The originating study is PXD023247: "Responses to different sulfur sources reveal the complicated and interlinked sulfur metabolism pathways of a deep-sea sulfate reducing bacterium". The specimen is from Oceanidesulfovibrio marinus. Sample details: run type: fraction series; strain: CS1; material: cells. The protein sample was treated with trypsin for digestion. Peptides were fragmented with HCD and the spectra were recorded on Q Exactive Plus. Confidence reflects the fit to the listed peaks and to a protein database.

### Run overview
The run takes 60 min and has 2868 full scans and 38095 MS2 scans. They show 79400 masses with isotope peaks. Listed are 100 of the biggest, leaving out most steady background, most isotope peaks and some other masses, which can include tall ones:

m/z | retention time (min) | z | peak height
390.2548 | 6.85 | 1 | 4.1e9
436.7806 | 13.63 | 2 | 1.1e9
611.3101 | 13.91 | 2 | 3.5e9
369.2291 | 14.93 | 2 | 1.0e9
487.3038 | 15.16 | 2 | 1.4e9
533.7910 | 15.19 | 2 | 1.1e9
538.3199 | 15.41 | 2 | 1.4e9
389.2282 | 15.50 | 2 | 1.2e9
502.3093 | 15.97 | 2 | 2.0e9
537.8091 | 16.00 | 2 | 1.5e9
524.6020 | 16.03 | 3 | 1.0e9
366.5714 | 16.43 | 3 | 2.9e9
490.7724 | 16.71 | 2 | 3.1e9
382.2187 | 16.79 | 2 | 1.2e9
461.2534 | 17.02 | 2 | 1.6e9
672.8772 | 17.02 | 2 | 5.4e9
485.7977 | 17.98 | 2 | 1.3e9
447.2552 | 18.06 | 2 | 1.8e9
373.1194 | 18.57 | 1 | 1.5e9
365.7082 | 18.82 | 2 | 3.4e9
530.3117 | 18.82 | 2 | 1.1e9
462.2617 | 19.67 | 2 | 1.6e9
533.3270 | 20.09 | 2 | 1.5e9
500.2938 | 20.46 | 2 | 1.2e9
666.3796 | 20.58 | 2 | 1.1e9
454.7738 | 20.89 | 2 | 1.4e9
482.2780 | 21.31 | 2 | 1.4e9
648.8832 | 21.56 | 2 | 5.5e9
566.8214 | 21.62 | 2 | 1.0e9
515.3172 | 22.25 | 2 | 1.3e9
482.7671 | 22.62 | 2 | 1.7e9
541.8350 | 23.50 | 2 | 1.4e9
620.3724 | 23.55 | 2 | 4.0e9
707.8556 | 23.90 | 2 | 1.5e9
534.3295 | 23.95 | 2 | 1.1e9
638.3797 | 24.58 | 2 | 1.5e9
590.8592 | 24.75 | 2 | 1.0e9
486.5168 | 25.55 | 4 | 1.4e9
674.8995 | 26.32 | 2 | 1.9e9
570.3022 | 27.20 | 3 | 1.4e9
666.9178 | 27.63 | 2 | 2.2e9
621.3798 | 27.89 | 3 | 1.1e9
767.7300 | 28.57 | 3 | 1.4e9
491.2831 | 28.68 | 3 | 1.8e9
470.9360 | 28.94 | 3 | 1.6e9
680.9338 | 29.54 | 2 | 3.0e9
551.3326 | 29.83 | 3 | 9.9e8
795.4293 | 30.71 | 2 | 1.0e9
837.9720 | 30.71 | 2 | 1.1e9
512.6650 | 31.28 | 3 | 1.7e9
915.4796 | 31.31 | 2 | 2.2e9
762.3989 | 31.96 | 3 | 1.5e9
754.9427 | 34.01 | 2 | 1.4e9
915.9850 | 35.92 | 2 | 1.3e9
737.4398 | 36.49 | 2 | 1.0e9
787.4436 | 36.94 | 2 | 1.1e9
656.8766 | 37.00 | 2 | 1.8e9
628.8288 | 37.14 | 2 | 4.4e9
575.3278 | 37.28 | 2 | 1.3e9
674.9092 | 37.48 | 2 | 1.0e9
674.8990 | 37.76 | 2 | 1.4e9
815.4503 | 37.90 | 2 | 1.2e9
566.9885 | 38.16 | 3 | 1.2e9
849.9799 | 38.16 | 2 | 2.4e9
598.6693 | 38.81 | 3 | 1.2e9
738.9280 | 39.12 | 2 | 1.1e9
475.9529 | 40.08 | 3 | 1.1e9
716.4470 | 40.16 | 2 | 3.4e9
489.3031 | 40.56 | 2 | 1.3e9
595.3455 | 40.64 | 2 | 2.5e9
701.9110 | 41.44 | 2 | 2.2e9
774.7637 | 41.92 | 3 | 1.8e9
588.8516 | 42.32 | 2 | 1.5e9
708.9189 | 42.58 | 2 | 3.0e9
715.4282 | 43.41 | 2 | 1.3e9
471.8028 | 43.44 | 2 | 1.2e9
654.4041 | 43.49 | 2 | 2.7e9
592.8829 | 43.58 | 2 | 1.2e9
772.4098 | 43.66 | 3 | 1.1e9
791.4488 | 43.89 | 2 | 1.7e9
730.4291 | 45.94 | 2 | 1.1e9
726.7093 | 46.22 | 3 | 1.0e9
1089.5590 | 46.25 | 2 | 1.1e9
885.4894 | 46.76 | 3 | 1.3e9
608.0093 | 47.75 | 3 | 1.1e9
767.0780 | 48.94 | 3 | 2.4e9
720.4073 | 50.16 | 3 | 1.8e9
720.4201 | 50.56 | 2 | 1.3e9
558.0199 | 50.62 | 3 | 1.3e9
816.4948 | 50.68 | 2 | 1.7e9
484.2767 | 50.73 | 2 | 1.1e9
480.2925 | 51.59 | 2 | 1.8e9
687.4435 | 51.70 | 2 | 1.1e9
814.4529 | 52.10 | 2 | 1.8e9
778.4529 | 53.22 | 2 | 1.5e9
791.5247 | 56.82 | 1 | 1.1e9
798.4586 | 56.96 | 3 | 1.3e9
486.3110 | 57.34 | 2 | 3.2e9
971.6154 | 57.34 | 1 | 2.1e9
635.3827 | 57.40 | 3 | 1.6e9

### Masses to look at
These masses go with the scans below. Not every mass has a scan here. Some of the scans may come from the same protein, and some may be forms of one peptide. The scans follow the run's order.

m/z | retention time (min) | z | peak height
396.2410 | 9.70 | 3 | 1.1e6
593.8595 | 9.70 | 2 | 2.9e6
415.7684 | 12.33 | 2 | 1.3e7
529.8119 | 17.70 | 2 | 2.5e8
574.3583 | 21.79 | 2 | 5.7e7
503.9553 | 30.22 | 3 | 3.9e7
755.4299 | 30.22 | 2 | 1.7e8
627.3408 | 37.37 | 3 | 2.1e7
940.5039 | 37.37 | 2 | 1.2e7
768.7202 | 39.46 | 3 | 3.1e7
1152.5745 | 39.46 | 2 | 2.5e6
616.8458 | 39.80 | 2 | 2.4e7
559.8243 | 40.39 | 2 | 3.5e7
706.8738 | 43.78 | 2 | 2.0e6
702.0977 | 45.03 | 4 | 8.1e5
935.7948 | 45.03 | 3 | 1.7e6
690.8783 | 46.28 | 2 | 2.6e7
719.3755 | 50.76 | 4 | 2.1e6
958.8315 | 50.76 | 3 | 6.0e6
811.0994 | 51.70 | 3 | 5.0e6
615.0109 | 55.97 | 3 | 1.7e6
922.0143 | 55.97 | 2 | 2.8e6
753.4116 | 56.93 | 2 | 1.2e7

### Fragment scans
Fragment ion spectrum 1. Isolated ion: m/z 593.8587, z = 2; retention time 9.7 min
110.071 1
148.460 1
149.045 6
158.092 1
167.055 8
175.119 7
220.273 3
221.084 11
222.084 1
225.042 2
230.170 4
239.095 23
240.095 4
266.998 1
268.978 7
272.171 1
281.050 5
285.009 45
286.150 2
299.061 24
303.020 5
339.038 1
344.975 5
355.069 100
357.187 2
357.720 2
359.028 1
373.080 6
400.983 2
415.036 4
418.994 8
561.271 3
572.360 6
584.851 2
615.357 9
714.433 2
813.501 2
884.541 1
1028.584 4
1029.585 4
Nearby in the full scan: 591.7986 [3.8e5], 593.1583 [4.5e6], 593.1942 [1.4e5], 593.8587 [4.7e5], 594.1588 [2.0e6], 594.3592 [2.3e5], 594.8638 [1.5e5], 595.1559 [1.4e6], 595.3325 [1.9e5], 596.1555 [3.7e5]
Fragment matches: y1 175.12, y7 615.36, b3 572.36, b5 714.43, b5(2+) 357.72, b6 813.50, b7 884.54, y1-NH3 158.09, y3-NH3 286.15, y4-NH3 357.19, p-H2O(2+) 584.85, intact tag 230.17
Rank 1: [TMT6plex]-KVDAAVAGAR
Est. probability: 60%
Alternative assignments: K[TMT6plex]VDAAVAGAR (20%)
The doubt is over which residue is modified.

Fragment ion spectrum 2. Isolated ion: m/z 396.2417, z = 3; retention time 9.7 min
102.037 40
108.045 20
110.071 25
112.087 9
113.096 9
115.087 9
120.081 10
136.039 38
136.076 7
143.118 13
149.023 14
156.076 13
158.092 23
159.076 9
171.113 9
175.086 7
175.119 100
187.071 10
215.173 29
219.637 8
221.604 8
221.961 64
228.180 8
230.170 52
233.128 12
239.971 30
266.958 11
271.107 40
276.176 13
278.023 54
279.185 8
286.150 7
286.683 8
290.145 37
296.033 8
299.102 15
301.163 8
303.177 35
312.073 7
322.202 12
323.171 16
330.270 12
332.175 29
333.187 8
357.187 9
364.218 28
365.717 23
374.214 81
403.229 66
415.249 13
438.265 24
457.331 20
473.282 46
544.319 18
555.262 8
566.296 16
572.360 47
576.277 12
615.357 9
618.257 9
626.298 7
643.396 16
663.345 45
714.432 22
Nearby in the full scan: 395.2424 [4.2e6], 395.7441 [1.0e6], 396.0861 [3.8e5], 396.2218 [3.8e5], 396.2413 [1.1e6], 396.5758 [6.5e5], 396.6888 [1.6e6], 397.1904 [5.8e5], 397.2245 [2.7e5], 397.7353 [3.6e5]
Fragment matches: y1 175.12, y3 303.18, y4 374.21, y5 473.28, y6 544.32, y7 615.36, b2 457.33, b3 572.36, b3(2+) 286.68, b4 643.40, b4(2+) 322.20, b5 714.43, y1-NH3 158.09, y3-NH3 286.15, y4-NH3 357.19, a1 330.27, immonium R-NH3 112.09, intact tag 230.17
Rank 1: K[TMT6plex]VDAAVAGAR
Est. probability: 95%

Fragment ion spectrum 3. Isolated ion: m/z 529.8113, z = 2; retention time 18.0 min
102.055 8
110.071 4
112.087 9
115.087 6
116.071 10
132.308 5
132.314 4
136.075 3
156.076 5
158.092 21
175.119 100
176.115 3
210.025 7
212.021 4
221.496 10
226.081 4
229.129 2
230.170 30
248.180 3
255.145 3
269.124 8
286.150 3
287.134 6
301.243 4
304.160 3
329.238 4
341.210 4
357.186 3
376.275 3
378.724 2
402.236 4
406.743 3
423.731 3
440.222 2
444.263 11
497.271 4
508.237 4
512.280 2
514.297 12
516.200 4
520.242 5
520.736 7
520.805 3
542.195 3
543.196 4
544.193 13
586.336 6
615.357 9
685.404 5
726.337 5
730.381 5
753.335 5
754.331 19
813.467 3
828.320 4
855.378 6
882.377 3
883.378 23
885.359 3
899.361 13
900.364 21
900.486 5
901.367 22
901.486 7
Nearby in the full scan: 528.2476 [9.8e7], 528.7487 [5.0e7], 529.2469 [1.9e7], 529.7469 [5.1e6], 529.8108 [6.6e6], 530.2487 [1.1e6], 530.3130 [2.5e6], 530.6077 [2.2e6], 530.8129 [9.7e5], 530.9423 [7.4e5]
Relative to scan 2, the neutral mass is about 128.10 Da lighter. Shared peaks include scan 2's y1 and y7. Moved by the same mass: scan 2's b2 to 329.24 (b1 here), b3 to 444.26 (b2 here), b5 to 586.34 (b4 here).
Fragment matches: y1 175.12, y7 615.36, y8 730.38, b1 329.24, b2 444.26, b4 586.34, b5 685.40, b7 813.47, y1-NH3 158.09, y2-NH3 229.13, y3-NH3 286.15, y4-NH3 357.19, a1 301.24, p-H2O(2+) 520.81, immonium R-NH3 112.09, intact tag 230.17
Rank 1: [TMT6plex]-VDAAVAGAR
Est. probability: 99%

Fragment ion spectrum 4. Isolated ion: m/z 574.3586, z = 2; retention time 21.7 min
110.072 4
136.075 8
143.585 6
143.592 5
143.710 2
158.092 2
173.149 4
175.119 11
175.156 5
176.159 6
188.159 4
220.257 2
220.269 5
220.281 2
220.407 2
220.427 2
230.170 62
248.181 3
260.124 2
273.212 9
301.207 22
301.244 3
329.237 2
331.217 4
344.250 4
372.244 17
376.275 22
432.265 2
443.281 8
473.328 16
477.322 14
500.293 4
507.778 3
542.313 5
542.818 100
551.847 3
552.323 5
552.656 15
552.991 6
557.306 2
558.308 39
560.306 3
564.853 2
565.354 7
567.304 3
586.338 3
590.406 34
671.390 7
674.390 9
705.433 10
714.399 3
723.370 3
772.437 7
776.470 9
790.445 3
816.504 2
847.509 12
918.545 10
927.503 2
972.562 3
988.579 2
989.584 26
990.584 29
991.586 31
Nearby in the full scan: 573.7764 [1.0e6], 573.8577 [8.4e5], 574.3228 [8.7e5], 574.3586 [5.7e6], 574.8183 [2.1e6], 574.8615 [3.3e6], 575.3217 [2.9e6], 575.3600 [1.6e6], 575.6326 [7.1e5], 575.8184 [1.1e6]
Fragment matches: y1 376.28, y2 477.32, y3 590.41, y4 705.43, y5 776.47, y6 847.51, b1 301.21, b2 372.24, b3 443.28, b4 558.31, b5 671.39, b6 772.44, a1 273.21, a2 344.25, p-H2O(2+) 565.35, intact tag 230.17
Rank 1: [TMT6plex]-AAADLTK[TMT6plex]
Est. probability: 99%

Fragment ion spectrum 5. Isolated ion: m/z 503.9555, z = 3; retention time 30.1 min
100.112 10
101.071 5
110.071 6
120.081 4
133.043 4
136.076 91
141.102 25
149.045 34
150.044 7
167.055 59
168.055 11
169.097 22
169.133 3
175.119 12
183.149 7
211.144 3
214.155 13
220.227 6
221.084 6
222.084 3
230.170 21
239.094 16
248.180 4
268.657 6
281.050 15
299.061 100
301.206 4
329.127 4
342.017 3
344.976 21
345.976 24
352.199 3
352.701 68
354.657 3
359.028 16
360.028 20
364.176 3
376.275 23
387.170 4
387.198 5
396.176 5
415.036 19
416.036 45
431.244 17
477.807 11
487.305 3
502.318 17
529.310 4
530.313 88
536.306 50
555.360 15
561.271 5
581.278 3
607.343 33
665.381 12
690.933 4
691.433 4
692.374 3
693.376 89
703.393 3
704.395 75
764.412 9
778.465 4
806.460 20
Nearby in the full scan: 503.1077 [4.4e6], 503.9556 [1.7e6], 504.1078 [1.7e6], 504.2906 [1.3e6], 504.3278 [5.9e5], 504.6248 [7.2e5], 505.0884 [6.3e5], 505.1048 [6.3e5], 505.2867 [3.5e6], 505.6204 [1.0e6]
Fragment matches: y1 376.28, y2 536.31, y2(2+) 268.66, y3 607.34, y4 704.40, y4(2+) 352.70, b2 431.24, b3 530.31, b4 693.38, b5 806.46, a3 502.32, a4 665.38, a5 778.47, internal PA-CO 141.10, internal PA 169.10, internal IP-CO 183.15, internal IP 211.14, internal PAC[Carbamidomethyl] 329.13, immonium C(cam) 133.04, immonium Y 136.08, intact tag 230.17
Rank 1: [TMT6plex]-SNVYIPAC[Carbamidomethyl]K[TMT6plex]
Est. probability: 99%

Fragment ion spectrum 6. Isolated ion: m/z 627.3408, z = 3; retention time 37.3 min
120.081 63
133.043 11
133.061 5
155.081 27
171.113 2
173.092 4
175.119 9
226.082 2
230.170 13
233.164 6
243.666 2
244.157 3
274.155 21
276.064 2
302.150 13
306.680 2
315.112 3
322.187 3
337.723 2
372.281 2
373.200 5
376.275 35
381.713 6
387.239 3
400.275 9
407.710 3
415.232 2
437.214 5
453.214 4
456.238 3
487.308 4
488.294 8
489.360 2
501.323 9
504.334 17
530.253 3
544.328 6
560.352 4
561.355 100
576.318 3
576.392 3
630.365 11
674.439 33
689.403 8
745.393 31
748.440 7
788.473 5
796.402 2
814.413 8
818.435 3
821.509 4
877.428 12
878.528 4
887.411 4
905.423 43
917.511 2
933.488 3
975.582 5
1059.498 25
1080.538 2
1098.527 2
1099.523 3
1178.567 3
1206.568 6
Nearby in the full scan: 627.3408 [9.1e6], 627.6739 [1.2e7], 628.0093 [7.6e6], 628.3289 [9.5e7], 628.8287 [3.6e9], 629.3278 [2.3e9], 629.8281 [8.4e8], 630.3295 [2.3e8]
Fragment matches: y1 376.28, y2 504.33, y3 561.36, y4 674.44, y4(2+) 337.72, y5 821.51, y6 878.53, y7 975.58, y7(2+) 488.29, b2 400.28, b3 501.32, b4 630.37, b5 745.39, b6 905.42, b8 1059.50, b9 1206.57, y2-NH3 487.31, y2-NH3(2+) 244.16, y3-NH3 544.33, b6-H2O 887.41, a2 372.28, a6 877.43, a9 1178.57, internal PG 155.08, internal LG 171.11, internal DC[Carbamidomethyl] 276.06, internal PGF 302.15, internal C[Carbamidomethyl]PG 315.11, internal PGFL 415.23, immonium F 120.08, immonium C(cam) 133.04, intact tag 230.17
Rank 1: [TMT6plex]-GITEDC[Carbamidomethyl]PGFLGQK[TMT6plex]
Est. probability: 99%

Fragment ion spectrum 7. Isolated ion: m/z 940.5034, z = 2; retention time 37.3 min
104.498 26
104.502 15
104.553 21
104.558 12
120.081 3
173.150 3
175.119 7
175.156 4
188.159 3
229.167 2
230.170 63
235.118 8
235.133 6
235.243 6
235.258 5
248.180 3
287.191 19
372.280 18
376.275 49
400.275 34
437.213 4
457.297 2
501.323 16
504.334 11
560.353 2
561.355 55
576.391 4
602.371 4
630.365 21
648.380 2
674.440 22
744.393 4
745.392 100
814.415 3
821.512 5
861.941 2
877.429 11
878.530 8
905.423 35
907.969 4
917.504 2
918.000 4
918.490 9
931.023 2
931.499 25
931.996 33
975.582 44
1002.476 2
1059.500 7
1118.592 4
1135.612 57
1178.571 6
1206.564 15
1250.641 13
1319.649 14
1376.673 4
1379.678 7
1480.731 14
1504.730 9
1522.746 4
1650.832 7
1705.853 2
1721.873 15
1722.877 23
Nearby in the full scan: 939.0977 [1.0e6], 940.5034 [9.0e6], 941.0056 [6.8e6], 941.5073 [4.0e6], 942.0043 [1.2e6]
Same neutral mass as scan 6, in a different charge state and at about the same time. The peaks in common include scan 6's b9, y1, y2, y3, y4, y5, y6 and y7.
Fragment matches: y1 376.28, y2 504.33, y3 561.36, y4 674.44, y5 821.51, y6 878.53, y7 975.58, y8 1135.61, y9 1250.64, y10 1379.68, y11 1480.73, b1 287.19, b2 400.28, b3 501.32, b4 630.37, b5 745.39, b6 905.42, b7 1002.48, b8 1059.50, b9 1206.56, b10 1319.65, b11 1376.67, b12 1504.73, y8-NH3 1118.59, a2 372.28, a4 602.37, a6 877.43, a9 1178.57, p-H2O(2+) 931.50, p-NH3(2+) 932.00, immonium F 120.08, intact tag 230.17
Rank 1: [TMT6plex]-GITEDC[Carbamidomethyl]PGFLGQK[TMT6plex]
Est. probability: 99%

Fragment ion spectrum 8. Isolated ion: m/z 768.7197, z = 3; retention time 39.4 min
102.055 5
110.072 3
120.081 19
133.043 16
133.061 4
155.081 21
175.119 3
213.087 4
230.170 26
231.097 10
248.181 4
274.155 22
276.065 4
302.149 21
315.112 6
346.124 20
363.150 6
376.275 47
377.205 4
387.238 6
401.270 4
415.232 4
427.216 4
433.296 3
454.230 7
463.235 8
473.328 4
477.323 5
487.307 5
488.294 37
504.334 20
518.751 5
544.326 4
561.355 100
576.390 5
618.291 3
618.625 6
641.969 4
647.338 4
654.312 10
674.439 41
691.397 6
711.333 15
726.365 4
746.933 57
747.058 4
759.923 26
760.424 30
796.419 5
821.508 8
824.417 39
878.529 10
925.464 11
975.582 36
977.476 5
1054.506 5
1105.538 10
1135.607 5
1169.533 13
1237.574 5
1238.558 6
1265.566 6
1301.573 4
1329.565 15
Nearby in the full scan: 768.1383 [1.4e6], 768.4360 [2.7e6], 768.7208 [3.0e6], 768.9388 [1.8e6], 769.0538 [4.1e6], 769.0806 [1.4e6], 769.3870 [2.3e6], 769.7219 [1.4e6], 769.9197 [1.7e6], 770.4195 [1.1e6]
Relative to scan 6, the neutral mass is about 424.14 Da heavier. Recurring here: that scan's y1, y2, y3, y4, y5, y6, y7 and y7(2+). Moved by the same mass: that scan's b2 to 824.42 (b6 here), b3 to 925.46 (b7 here), b4 to 1054.51 (b8 here), b5 to 1169.53 (b9 here), b6 to 1329.57 (b10 here).
Fragment matches: y1 376.28, y2 504.33, y3 561.36, y4 674.44, y5 821.51, y6 878.53, y7 975.58, y7(2+) 488.29, y8 1135.61, b1 377.21, b4 654.31, b5 711.33, b6 824.42, b7 925.46, b8 1054.51, b9 1169.53, b10 1329.57, y2-NH3 487.31, y3-NH3 544.33, b5-CH4SO 647.34, b6-CH4SO 760.42, b9-CH4SO 1105.54, b10-CH4SO 1265.57, a6 796.42, a10 1301.57, internal PG 155.08, internal TE-H2O 213.09, internal TE 231.10, internal DC[Carbamidomethyl] 276.07, internal PGF 302.15, internal C[Carbamidomethyl]PG 315.11, internal TED 346.12, internal PGFL 415.23, immonium E 102.06, immonium F 120.08, immonium C(cam) 133.04, intact tag 230.17
Rank 1: [TMT6plex]-M[Oxidation]GGYGITEDC[Carbamidomethyl]PGFLGQK[TMT6plex]
Est. probability: 99%

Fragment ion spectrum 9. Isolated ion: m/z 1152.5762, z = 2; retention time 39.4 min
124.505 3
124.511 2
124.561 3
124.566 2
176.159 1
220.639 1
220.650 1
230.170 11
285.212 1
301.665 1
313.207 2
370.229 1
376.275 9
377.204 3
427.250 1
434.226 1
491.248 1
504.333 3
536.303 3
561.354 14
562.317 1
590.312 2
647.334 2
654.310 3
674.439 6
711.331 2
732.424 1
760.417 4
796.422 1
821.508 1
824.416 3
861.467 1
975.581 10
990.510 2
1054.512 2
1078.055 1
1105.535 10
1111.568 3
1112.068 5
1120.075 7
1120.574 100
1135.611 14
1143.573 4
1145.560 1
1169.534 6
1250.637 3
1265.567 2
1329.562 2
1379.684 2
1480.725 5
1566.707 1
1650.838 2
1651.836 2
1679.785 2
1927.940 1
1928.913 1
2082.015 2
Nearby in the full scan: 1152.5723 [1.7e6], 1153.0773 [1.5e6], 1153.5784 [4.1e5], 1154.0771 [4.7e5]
Same neutral mass as scan 8, in a different charge state and at about the same time. The peaks in common include scan 8's b10, y1, y2, y3, y4, y5, y7 and y8.
Fragment matches: y1 376.28, y2 504.33, y3 561.35, y4 674.44, y5 821.51, y7 975.58, y8 1135.61, y9 1250.64, y10 1379.68, y11 1480.73, y13 1650.84, y16 1927.94, b1 377.20, b2 434.23, b3 491.25, b4 654.31, b5 711.33, b6 824.42, b8 1054.51, b9 1169.53, b10 1329.56, b2-CH4SO 370.23, b3-CH4SO 427.25, b4-CH4SO 590.31, b5-CH4SO 647.33, b6-CH4SO 760.42, b7-CH4SO 861.47, b8-CH4SO 990.51, b9-CH4SO 1105.54, b10-CH4SO 1265.57, b13-CH4SO 1566.71, b14-CH4SO 1679.79, a6 796.42, p-CH4SO(2+) 1120.57, p-H2O(2+) 1143.57, intact tag 230.17, y13+i 1651.84
Rank 1: [TMT6plex]-M[Oxidation]GGYGITEDC[Carbamidomethyl]PGFLGQK[TMT6plex]
Est. probability: 99%

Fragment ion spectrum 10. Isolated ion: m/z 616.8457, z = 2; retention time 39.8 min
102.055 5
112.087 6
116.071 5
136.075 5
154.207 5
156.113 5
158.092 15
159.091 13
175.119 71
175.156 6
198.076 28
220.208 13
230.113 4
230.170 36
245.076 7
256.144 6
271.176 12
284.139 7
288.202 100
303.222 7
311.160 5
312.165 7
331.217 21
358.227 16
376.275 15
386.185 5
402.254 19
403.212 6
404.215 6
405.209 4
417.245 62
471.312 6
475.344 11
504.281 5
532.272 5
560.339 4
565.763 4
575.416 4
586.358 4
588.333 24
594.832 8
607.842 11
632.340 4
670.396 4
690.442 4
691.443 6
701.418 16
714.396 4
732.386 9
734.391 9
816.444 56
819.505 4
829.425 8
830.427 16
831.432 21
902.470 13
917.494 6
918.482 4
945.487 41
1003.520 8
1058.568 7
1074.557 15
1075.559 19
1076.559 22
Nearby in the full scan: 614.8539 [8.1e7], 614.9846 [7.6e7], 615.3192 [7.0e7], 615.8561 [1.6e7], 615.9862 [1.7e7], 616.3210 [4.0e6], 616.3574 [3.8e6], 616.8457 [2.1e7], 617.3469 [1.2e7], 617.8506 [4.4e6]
Fragment matches: y1 175.12, y2 288.20, y3 417.25, y4 532.27, y6 831.43, y7 902.47, b1 331.22, b2 402.25, b3 588.33, b4 701.42, b5 816.44, b6 945.49, b7 1058.57, y1-NH3 158.09, y2-NH3 271.18, a1 303.22, a3 560.34, a6 917.49, p-H2O(2+) 607.84, internal DE 245.08, immonium E 102.06, immonium R-NH3 112.09, immonium W 159.09, intact tag 230.17
Rank 1: [TMT6plex]-TAWIDELR
Est. probability: 99%

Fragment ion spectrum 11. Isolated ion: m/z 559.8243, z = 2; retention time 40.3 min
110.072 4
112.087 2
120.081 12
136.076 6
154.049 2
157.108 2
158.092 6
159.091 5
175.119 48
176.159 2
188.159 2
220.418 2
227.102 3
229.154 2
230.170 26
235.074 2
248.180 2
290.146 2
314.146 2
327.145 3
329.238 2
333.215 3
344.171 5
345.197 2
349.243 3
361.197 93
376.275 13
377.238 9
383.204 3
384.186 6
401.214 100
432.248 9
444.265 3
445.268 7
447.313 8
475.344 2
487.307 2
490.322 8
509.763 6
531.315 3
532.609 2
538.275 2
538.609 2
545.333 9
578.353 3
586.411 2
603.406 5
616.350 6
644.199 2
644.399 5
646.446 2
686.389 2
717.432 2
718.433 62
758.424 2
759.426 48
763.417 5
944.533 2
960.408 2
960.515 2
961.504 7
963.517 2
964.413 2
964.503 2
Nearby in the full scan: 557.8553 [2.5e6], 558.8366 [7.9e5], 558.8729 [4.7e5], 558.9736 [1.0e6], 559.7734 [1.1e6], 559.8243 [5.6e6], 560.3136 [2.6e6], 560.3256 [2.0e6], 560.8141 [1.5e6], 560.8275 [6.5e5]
Fragment matches: y1 175.12, y3 401.21, b1 377.24, b2 490.32, b3 603.41, b4 718.43, b6 944.53, y1-H2O 157.11, y1-NH3 158.09, y3-H2O 383.20, y3-NH3 384.19, a1 349.24, internal PE 227.10, immonium R-NH3 112.09, immonium F 120.08, intact tag 230.17
Rank 1: [TMT6plex]-FLLDPER
Est. probability: 95%

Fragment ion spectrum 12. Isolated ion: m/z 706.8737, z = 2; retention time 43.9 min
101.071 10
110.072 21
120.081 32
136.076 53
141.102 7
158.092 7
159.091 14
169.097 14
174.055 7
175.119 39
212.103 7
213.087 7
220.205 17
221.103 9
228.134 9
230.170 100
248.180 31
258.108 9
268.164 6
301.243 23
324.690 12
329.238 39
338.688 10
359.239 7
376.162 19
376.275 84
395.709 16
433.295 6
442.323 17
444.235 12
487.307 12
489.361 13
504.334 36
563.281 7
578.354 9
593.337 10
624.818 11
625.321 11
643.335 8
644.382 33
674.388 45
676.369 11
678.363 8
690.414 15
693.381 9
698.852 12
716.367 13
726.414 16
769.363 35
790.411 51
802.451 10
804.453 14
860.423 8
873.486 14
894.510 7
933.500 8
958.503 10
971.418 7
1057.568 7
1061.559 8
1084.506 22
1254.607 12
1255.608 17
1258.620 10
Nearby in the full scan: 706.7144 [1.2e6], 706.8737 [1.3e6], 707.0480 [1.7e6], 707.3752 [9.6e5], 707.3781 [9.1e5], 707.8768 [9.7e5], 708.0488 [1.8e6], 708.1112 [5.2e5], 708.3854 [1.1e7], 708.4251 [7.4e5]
Fragment matches: y1 175.12, y6 769.36, y8 971.42, y9 1084.51, b1 329.24, b2 442.32, b4 644.38, b6 802.45, b7 873.49, y1-NH3 158.09, y2-NH3 376.16, a1 301.24, immonium F 120.08, immonium W 159.09, intact tag 230.17
Rank 1: [TMT6plex]-VLSDASAFW[Dioxidation]R
Est. probability: 90%

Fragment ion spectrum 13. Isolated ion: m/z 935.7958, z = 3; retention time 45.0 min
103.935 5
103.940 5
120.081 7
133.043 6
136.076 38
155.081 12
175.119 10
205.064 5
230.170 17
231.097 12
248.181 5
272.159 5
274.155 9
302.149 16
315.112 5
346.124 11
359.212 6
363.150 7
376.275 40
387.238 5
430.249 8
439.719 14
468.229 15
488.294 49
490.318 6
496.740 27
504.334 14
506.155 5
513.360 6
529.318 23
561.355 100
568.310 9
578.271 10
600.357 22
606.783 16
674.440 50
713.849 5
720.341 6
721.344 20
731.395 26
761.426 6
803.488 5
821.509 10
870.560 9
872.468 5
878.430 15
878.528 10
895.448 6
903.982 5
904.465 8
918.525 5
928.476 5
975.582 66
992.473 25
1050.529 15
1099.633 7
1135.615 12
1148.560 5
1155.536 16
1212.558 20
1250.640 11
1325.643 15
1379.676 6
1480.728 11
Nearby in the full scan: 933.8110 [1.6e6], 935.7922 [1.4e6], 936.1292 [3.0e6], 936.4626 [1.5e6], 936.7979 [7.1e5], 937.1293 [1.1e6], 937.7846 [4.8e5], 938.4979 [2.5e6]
Compared with scan 9, the neutral mass is about 501.23 Da heavier. Recurring here: that scan's y3, y4, y5, y7, y8, y9, y10 and y11. Shifted by that mass: that scan's b1 to 878.43 (b6 here), b3 to 992.47 (b8 here), b4 to 1155.54 (b9 here), b5 to 1212.56 (b10 here), b6 to 1325.64 (b11 here).
Fragment matches: y1 376.28, y2 504.33, y3 561.36, y4 674.44, y5 821.51, y6 878.53, y7 975.58, y7(2+) 488.29, y8 1135.62, y8(2+) 568.31, y9 1250.64, y10 1379.68, y11 1480.73, b1 359.21, b2 430.25, b3 529.32, b4 600.36, b5 731.40, b6 878.43, b8 992.47, b9 1155.54, b10 1212.56, b11 1325.64, b8-CH4SO 928.48, b10-CH4SO 1148.56, internal PG 155.08, internal M[Oxidation]G 205.06, internal TE 231.10, internal GIT 272.16, internal PGF 302.15, internal C[Carbamidomethyl]PG 315.11, internal TED 346.12, internal TEDC[Carbamidomethyl] 506.16, immonium F 120.08, immonium C(cam) 133.04, immonium Y 136.08, intact tag 230.17
Rank 1: [TMT6plex]-EAVAMM[Oxidation]GGYGITEDC[Carbamidomethyl]PGFLGQK[TMT6plex]
Est. probability: 99%
Probable co-eluting peptide: [TMT6plex]-YTEEQGIPTIM[Oxidation]TVGGDPVIAGGK[TMT6plex] (3+, m/z 936.50): y3 490.32, y7 870.56, b7 1050.53, y10 1099.63

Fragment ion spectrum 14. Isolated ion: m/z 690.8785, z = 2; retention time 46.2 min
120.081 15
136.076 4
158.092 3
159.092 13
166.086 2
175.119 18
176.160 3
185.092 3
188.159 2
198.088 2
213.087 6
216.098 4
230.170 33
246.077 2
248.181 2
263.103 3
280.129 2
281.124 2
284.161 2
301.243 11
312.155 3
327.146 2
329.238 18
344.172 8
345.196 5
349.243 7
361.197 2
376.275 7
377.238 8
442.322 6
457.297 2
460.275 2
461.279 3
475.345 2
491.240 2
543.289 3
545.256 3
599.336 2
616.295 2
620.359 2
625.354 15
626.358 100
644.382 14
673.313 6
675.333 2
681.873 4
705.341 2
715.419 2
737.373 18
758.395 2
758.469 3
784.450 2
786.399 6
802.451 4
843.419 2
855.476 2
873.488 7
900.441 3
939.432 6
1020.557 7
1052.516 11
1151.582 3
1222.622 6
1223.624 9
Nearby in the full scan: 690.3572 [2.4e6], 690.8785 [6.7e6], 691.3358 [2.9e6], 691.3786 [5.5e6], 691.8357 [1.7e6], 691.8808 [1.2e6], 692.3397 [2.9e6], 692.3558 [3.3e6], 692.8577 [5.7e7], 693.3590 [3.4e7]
Relative to scan 12, this peptide measures about 31.99 Da lighter. Recurring here: that scan's b1, b2, b4, b6, b7 and y1. Shifted by that mass: that scan's y6 to 737.37, y8 to 939.43, y9 to 1052.52.
Fragment matches: y1 175.12, y2 361.20, y6 737.37, y8 939.43, y9 1052.52, b1 329.24, b2 442.32, b4 644.38, b5 715.42, b6 802.45, b7 873.49, b8 1020.56, y1-NH3 158.09, y2-NH3 344.17, y3-NH3 491.24, b7-H2O 855.48, a1 301.24, p-H2O(2+) 681.87, immonium F 120.08, immonium W 159.09, intact tag 230.17
Rank 1: [TMT6plex]-VLSDASAFWR
Est. probability: 99%

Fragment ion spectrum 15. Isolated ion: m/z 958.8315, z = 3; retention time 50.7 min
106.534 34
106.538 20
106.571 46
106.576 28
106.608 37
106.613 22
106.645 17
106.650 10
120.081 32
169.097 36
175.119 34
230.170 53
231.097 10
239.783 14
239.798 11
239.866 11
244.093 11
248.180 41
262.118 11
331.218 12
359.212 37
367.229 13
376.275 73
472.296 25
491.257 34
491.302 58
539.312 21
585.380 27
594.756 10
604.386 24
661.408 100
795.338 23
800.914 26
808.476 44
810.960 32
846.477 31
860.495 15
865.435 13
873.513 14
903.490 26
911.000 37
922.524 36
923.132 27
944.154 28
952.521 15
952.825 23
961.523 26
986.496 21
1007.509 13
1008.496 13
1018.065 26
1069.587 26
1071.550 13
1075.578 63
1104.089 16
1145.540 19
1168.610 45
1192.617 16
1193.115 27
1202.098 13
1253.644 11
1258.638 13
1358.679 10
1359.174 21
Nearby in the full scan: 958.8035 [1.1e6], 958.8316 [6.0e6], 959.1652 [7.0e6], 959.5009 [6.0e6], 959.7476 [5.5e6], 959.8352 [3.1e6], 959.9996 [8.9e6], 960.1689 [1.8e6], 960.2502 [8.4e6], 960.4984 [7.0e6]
Fragment matches: y1 175.12, y4 491.26, y8 903.49, y22(2+) 1202.10, y23(2+) 1258.64, b1 359.21, b2 472.30, b3 585.38, b6 860.50, b13(2+) 800.91, b14(2+) 865.44, b16(2+) 986.50, b18(2+) 1071.55, b20(2+) 1192.62, a1 331.22, p-H2O(3+) 952.83, intact tag 230.17, b20(2+)+i 1193.12
Rank 1: [TMT6plex]-ELLSSTPSGPMRDELEGLIESTQR
Est. probability: 90%

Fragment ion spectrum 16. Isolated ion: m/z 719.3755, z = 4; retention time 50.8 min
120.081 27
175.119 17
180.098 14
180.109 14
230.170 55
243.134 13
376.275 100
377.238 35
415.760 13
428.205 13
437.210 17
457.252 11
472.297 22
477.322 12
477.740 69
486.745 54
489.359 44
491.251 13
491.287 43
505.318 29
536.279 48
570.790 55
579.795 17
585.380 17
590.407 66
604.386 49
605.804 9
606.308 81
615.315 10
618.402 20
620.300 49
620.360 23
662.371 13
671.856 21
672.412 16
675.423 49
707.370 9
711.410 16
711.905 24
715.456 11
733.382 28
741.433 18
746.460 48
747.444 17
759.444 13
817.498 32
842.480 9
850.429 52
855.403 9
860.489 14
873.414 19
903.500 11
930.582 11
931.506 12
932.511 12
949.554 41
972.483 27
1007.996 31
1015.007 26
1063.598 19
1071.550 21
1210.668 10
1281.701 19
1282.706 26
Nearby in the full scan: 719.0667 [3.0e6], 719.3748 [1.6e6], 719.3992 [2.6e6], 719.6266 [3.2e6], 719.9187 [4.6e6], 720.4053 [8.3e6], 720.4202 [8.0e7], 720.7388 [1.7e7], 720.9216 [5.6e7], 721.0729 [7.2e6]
Same neutral mass as scan 15, in a different charge state and at about the same time. Shared peaks include scan 15's b2, b3, b6, b18(2+) and y1.
Fragment matches: y1 175.12, y5 620.30, y6 733.38, y18(2+) 1008.00, b2 472.30, b3 585.38, b4 672.41, b5 759.44, b6 860.49, b17(2+) 1015.01, b18(2+) 1071.55, b5-H2O 741.43, b6-H2O 842.48, intact tag 230.17
Rank 1: [TMT6plex]-ELLSSTPSGPMRDELEGLIESTQR
Est. probability: 90%

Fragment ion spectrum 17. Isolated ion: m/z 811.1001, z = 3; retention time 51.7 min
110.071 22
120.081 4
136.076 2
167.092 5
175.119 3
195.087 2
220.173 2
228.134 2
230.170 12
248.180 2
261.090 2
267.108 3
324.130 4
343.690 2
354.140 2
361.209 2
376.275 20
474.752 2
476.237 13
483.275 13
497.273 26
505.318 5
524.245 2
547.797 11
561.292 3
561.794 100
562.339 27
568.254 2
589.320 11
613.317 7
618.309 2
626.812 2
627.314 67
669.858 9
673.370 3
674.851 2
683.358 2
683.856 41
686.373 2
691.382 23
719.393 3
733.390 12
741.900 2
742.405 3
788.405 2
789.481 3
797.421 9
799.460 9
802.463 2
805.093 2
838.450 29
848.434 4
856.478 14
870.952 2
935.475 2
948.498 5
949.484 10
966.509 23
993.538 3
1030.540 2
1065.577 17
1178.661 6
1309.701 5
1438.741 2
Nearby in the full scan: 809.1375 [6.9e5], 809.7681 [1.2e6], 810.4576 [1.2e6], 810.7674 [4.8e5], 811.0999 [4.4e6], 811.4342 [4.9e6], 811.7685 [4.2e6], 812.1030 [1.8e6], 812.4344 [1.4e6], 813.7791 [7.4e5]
Fragment matches: y1 376.28, y2 505.32, y3 562.34, y4 691.38, y5 838.45, y6 966.51, y7 1065.58, y8 1178.66, y9 1309.70, y10 1438.74, y11(2+) 788.41, b1 361.21, b2 476.24, b3 589.32, b4 686.37, b5 799.46, b6 856.48, b7 993.54, b7(2+) 497.27, b8(2+) 561.79, b9(2+) 627.31, b10(2+) 683.86, b11(2+) 733.39, b12(2+) 797.42, b13(2+) 870.95, b14(2+) 935.48, y4-H2O 673.37, y6-H2O 948.50, y6-NH3 949.48, y6-H2O(2+) 474.75, b9-H2O(2+) 618.31, b10-H2O(2+) 674.85, p-H2O(3+) 805.09, internal GH-CO 167.09, internal GH 195.09, internal VQ 228.13, internal EM 261.09, internal HE 267.11, internal GHE 324.13, immonium H 110.07, immonium F 120.08, intact tag 230.17
Rank 1: [TMT6plex]-MDLPIGHEMLVQFEGEK[TMT6plex]
Est. probability: 99%

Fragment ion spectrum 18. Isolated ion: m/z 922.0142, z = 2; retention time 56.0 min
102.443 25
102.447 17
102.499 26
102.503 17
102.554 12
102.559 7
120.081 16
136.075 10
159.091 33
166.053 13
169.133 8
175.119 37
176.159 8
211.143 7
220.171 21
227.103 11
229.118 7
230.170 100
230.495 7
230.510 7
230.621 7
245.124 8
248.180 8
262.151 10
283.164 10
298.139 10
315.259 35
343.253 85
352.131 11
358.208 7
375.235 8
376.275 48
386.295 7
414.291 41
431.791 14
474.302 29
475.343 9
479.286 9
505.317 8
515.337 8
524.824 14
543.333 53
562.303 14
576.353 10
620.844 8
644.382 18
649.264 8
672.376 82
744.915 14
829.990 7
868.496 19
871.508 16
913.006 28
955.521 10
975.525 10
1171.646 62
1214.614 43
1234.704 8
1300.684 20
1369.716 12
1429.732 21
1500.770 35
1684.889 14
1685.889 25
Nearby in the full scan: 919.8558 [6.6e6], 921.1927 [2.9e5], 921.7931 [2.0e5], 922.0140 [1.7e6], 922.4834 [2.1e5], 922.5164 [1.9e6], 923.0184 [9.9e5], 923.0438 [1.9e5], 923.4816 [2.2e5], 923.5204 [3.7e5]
Fragment matches: y1 175.12, y2 262.15, y3 375.24, y4 474.30, y8 975.53, y10 1171.65, y11 1300.68, y12 1429.73, y13 1500.77, b1 343.25, b2 414.29, b3 543.33, b4 672.38, b6 868.50, b7 955.52, b10 1369.72, y2-NH3 245.12, y3-NH3 358.21, a1 315.26, a2 386.30, a3 515.34, a4 644.38, p-H2O(2+) 913.01, internal EP 227.10, internal VE 229.12, immonium W 159.09, intact tag 230.17
Rank 1: [TMT6plex]-LAEEPVSWVEVLSR
Est. probability: 99%

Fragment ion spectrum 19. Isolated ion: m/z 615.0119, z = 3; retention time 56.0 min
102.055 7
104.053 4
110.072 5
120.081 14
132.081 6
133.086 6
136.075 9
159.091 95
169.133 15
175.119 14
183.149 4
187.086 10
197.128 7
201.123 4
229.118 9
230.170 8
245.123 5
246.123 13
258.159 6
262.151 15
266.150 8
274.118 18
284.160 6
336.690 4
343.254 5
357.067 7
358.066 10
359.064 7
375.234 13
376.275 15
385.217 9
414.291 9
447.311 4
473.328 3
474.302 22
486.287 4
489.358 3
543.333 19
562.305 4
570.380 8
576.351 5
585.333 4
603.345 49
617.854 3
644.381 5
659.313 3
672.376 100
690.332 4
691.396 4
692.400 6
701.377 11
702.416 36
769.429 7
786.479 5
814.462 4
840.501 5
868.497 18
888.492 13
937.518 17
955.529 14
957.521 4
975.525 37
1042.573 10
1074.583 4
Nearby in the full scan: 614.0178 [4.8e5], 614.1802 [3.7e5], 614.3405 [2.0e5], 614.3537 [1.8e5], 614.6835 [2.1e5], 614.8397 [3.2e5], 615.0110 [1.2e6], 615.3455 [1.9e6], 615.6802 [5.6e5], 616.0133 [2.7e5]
Same neutral mass as scan 18, in a different charge state and at about the same time. Recurring here: that scan's b4, b6, b7, y1, y2, y3, y4 and y8.
Fragment matches: y1 175.12, y2 262.15, y3 375.23, y4 474.30, y5 603.35, y6 702.42, y7 888.49, y8 975.53, y9 1074.58, b1 343.25, b2 414.29, b3 543.33, b4 672.38, b5 769.43, b6 868.50, b7 955.53, y2-NH3 245.12, y5-H2O 585.33, y8-H2O 957.52, b7-H2O 937.52, a4 644.38, a6 840.50, internal PV-CO 169.13, internal PV 197.13, internal LS 201.12, internal VE 229.12, internal SW-CO 246.12, internal PVS-H2O 266.15, internal SW 274.12, internal PVS 284.16, immonium E 102.06, immonium W 159.09, intact tag 230.17
Rank 1: [TMT6plex]-LAEEPVSWVEVLSR
Est. probability: 99%

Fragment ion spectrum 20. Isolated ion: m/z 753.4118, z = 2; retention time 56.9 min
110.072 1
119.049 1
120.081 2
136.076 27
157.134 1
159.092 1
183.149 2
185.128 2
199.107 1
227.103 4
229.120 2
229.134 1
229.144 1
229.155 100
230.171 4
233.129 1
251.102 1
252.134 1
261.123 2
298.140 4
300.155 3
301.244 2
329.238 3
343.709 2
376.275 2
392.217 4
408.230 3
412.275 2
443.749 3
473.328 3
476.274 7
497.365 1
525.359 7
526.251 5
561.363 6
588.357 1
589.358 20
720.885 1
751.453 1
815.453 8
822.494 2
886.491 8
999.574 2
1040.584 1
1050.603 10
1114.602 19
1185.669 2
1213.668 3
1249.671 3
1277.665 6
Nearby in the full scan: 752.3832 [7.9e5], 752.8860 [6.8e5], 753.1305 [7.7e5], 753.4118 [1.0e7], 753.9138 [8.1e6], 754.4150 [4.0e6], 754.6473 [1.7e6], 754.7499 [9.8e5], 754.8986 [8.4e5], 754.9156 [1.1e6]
Fragment matches: y2 229.16, y3 392.22, b1 329.24, b2 476.27, b3 589.36, b5 815.45, b6 886.49, b7 999.57, b8 1114.60, b9 1277.67, b2-CH4SO 412.28, b3-CH4SO 525.36, b5-CH4SO 751.45, b6-CH4SO 822.49, b8-CH4SO 1050.60, b9-CH4SO 1213.67, a1 301.24, a3 561.36, a9 1249.67, internal AL-CO 157.13, internal AL 185.13, internal PE-CO 199.11, internal PE 227.10, internal LD 229.12, internal YP-CO 233.13, internal YP 261.12, internal PEA 298.14, internal ALD 300.16, internal PEALD 526.25, immonium Y 136.08, intact tag 230.17
Rank 1: [TMT6plex]-VM[Oxidation]IPEALDYPL
Est. probability: 99%

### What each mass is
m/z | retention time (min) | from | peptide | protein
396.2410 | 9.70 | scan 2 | K[TMT6plex]VDAAVAGAR | Acyl-CoA dehydrogenase (A0ABX6NEM8)
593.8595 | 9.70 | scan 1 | [TMT6plex]-KVDAAVAGAR (uncertain) | Acyl-CoA dehydrogenase (A0ABX6NEM8), if the peptide is right
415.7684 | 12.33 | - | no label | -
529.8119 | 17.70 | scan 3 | [TMT6plex]-VDAAVAGAR | Acyl-CoA dehydrogenase (A0ABX6NEM8)
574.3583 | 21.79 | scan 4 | [TMT6plex]-AAADLTK[TMT6plex] | Acyl-CoA dehydrogenase (A0ABX6NEM8)
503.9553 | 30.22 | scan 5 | [TMT6plex]-SNVYIPAC[Carbamidomethyl]K[TMT6plex] | Acyl-CoA dehydrogenase (A0ABX6NEM8)
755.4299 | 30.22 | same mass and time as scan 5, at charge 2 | [TMT6plex]-SNVYIPAC[Carbamidomethyl]K[TMT6plex] | Acyl-CoA dehydrogenase (A0ABX6NEM8)
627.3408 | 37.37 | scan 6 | [TMT6plex]-GITEDC[Carbamidomethyl]PGFLGQK[TMT6plex] | Acyl-CoA dehydrogenase (A0ABX6NEM8)
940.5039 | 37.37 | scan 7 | [TMT6plex]-GITEDC[Carbamidomethyl]PGFLGQK[TMT6plex] | Acyl-CoA dehydrogenase (A0ABX6NEM8)
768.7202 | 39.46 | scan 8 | [TMT6plex]-M[Oxidation]GGYGITEDC[Carbamidomethyl]PGFLGQK[TMT6plex] | Acyl-CoA dehydrogenase (A0ABX6NEM8)
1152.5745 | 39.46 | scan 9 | [TMT6plex]-M[Oxidation]GGYGITEDC[Carbamidomethyl]PGFLGQK[TMT6plex] | Acyl-CoA dehydrogenase (A0ABX6NEM8)
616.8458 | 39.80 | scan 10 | [TMT6plex]-TAWIDELR | Acyl-CoA dehydrogenase (A0ABX6NEM8)
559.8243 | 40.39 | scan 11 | [TMT6plex]-FLLDPER | Flagellar brake protein (A0A6P1ZF09)
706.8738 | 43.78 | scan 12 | [TMT6plex]-VLSDASAFW[Dioxidation]R | Tetratricopeptide repeat protein (A0ABX6NC98)
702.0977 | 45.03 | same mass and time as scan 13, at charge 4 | [TMT6plex]-EAVAMM[Oxidation]GGYGITEDC[Carbamidomethyl]PGFLGQK[TMT6plex] | Acyl-CoA dehydrogenase (A0ABX6NEM8)
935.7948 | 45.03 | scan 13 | [TMT6plex]-EAVAMM[Oxidation]GGYGITEDC[Carbamidomethyl]PGFLGQK[TMT6plex] | Acyl-CoA dehydrogenase (A0ABX6NEM8)
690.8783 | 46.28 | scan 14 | [TMT6plex]-VLSDASAFWR | Tetratricopeptide repeat protein (A0ABX6NC98)
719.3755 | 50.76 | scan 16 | [TMT6plex]-ELLSSTPSGPMRDELEGLIESTQR | Tetratricopeptide repeat protein (A0ABX6NC98)
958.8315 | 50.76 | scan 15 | [TMT6plex]-ELLSSTPSGPMRDELEGLIESTQR | Tetratricopeptide repeat protein (A0ABX6NC98)
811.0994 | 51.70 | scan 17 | [TMT6plex]-MDLPIGHEMLVQFEGEK[TMT6plex] | Flagellar brake protein (A0A6P1ZF09)
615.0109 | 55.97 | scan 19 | [TMT6plex]-LAEEPVSWVEVLSR | Tetratricopeptide repeat protein (A0ABX6NC98)
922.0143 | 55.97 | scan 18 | [TMT6plex]-LAEEPVSWVEVLSR | Tetratricopeptide repeat protein (A0ABX6NC98)
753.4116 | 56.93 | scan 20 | [TMT6plex]-VM[Oxidation]IPEALDYPL | Acyl-CoA dehydrogenase (A0ABX6NEM8)

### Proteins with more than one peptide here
- Scans 2, 3, 4, 5, 6, 7, 8, 9, 10, 13 and 20: 9 peptides of Acyl-CoA dehydrogenase (E8L03_08910, A0ABX6NEM8). These scans cover residues 434-442, 455-476, 511-518, 668-677 and 683-700 of its 700 residues. Scan 1 may belong here too.
- Scans 11 and 17: 2 peptides of Flagellar brake protein (DQK91_12635, A0A6P1ZF09). These scans cover residues 6-22 and 188-194 of its 217 residues.
- Scans 12, 14, 15, 16, 18 and 19: 3 peptides of Tetratricopeptide repeat protein (E8L03_04460, A0ABX6NC98). These scans cover residues 108-117, 143-156 and 245-268 of its 313 residues.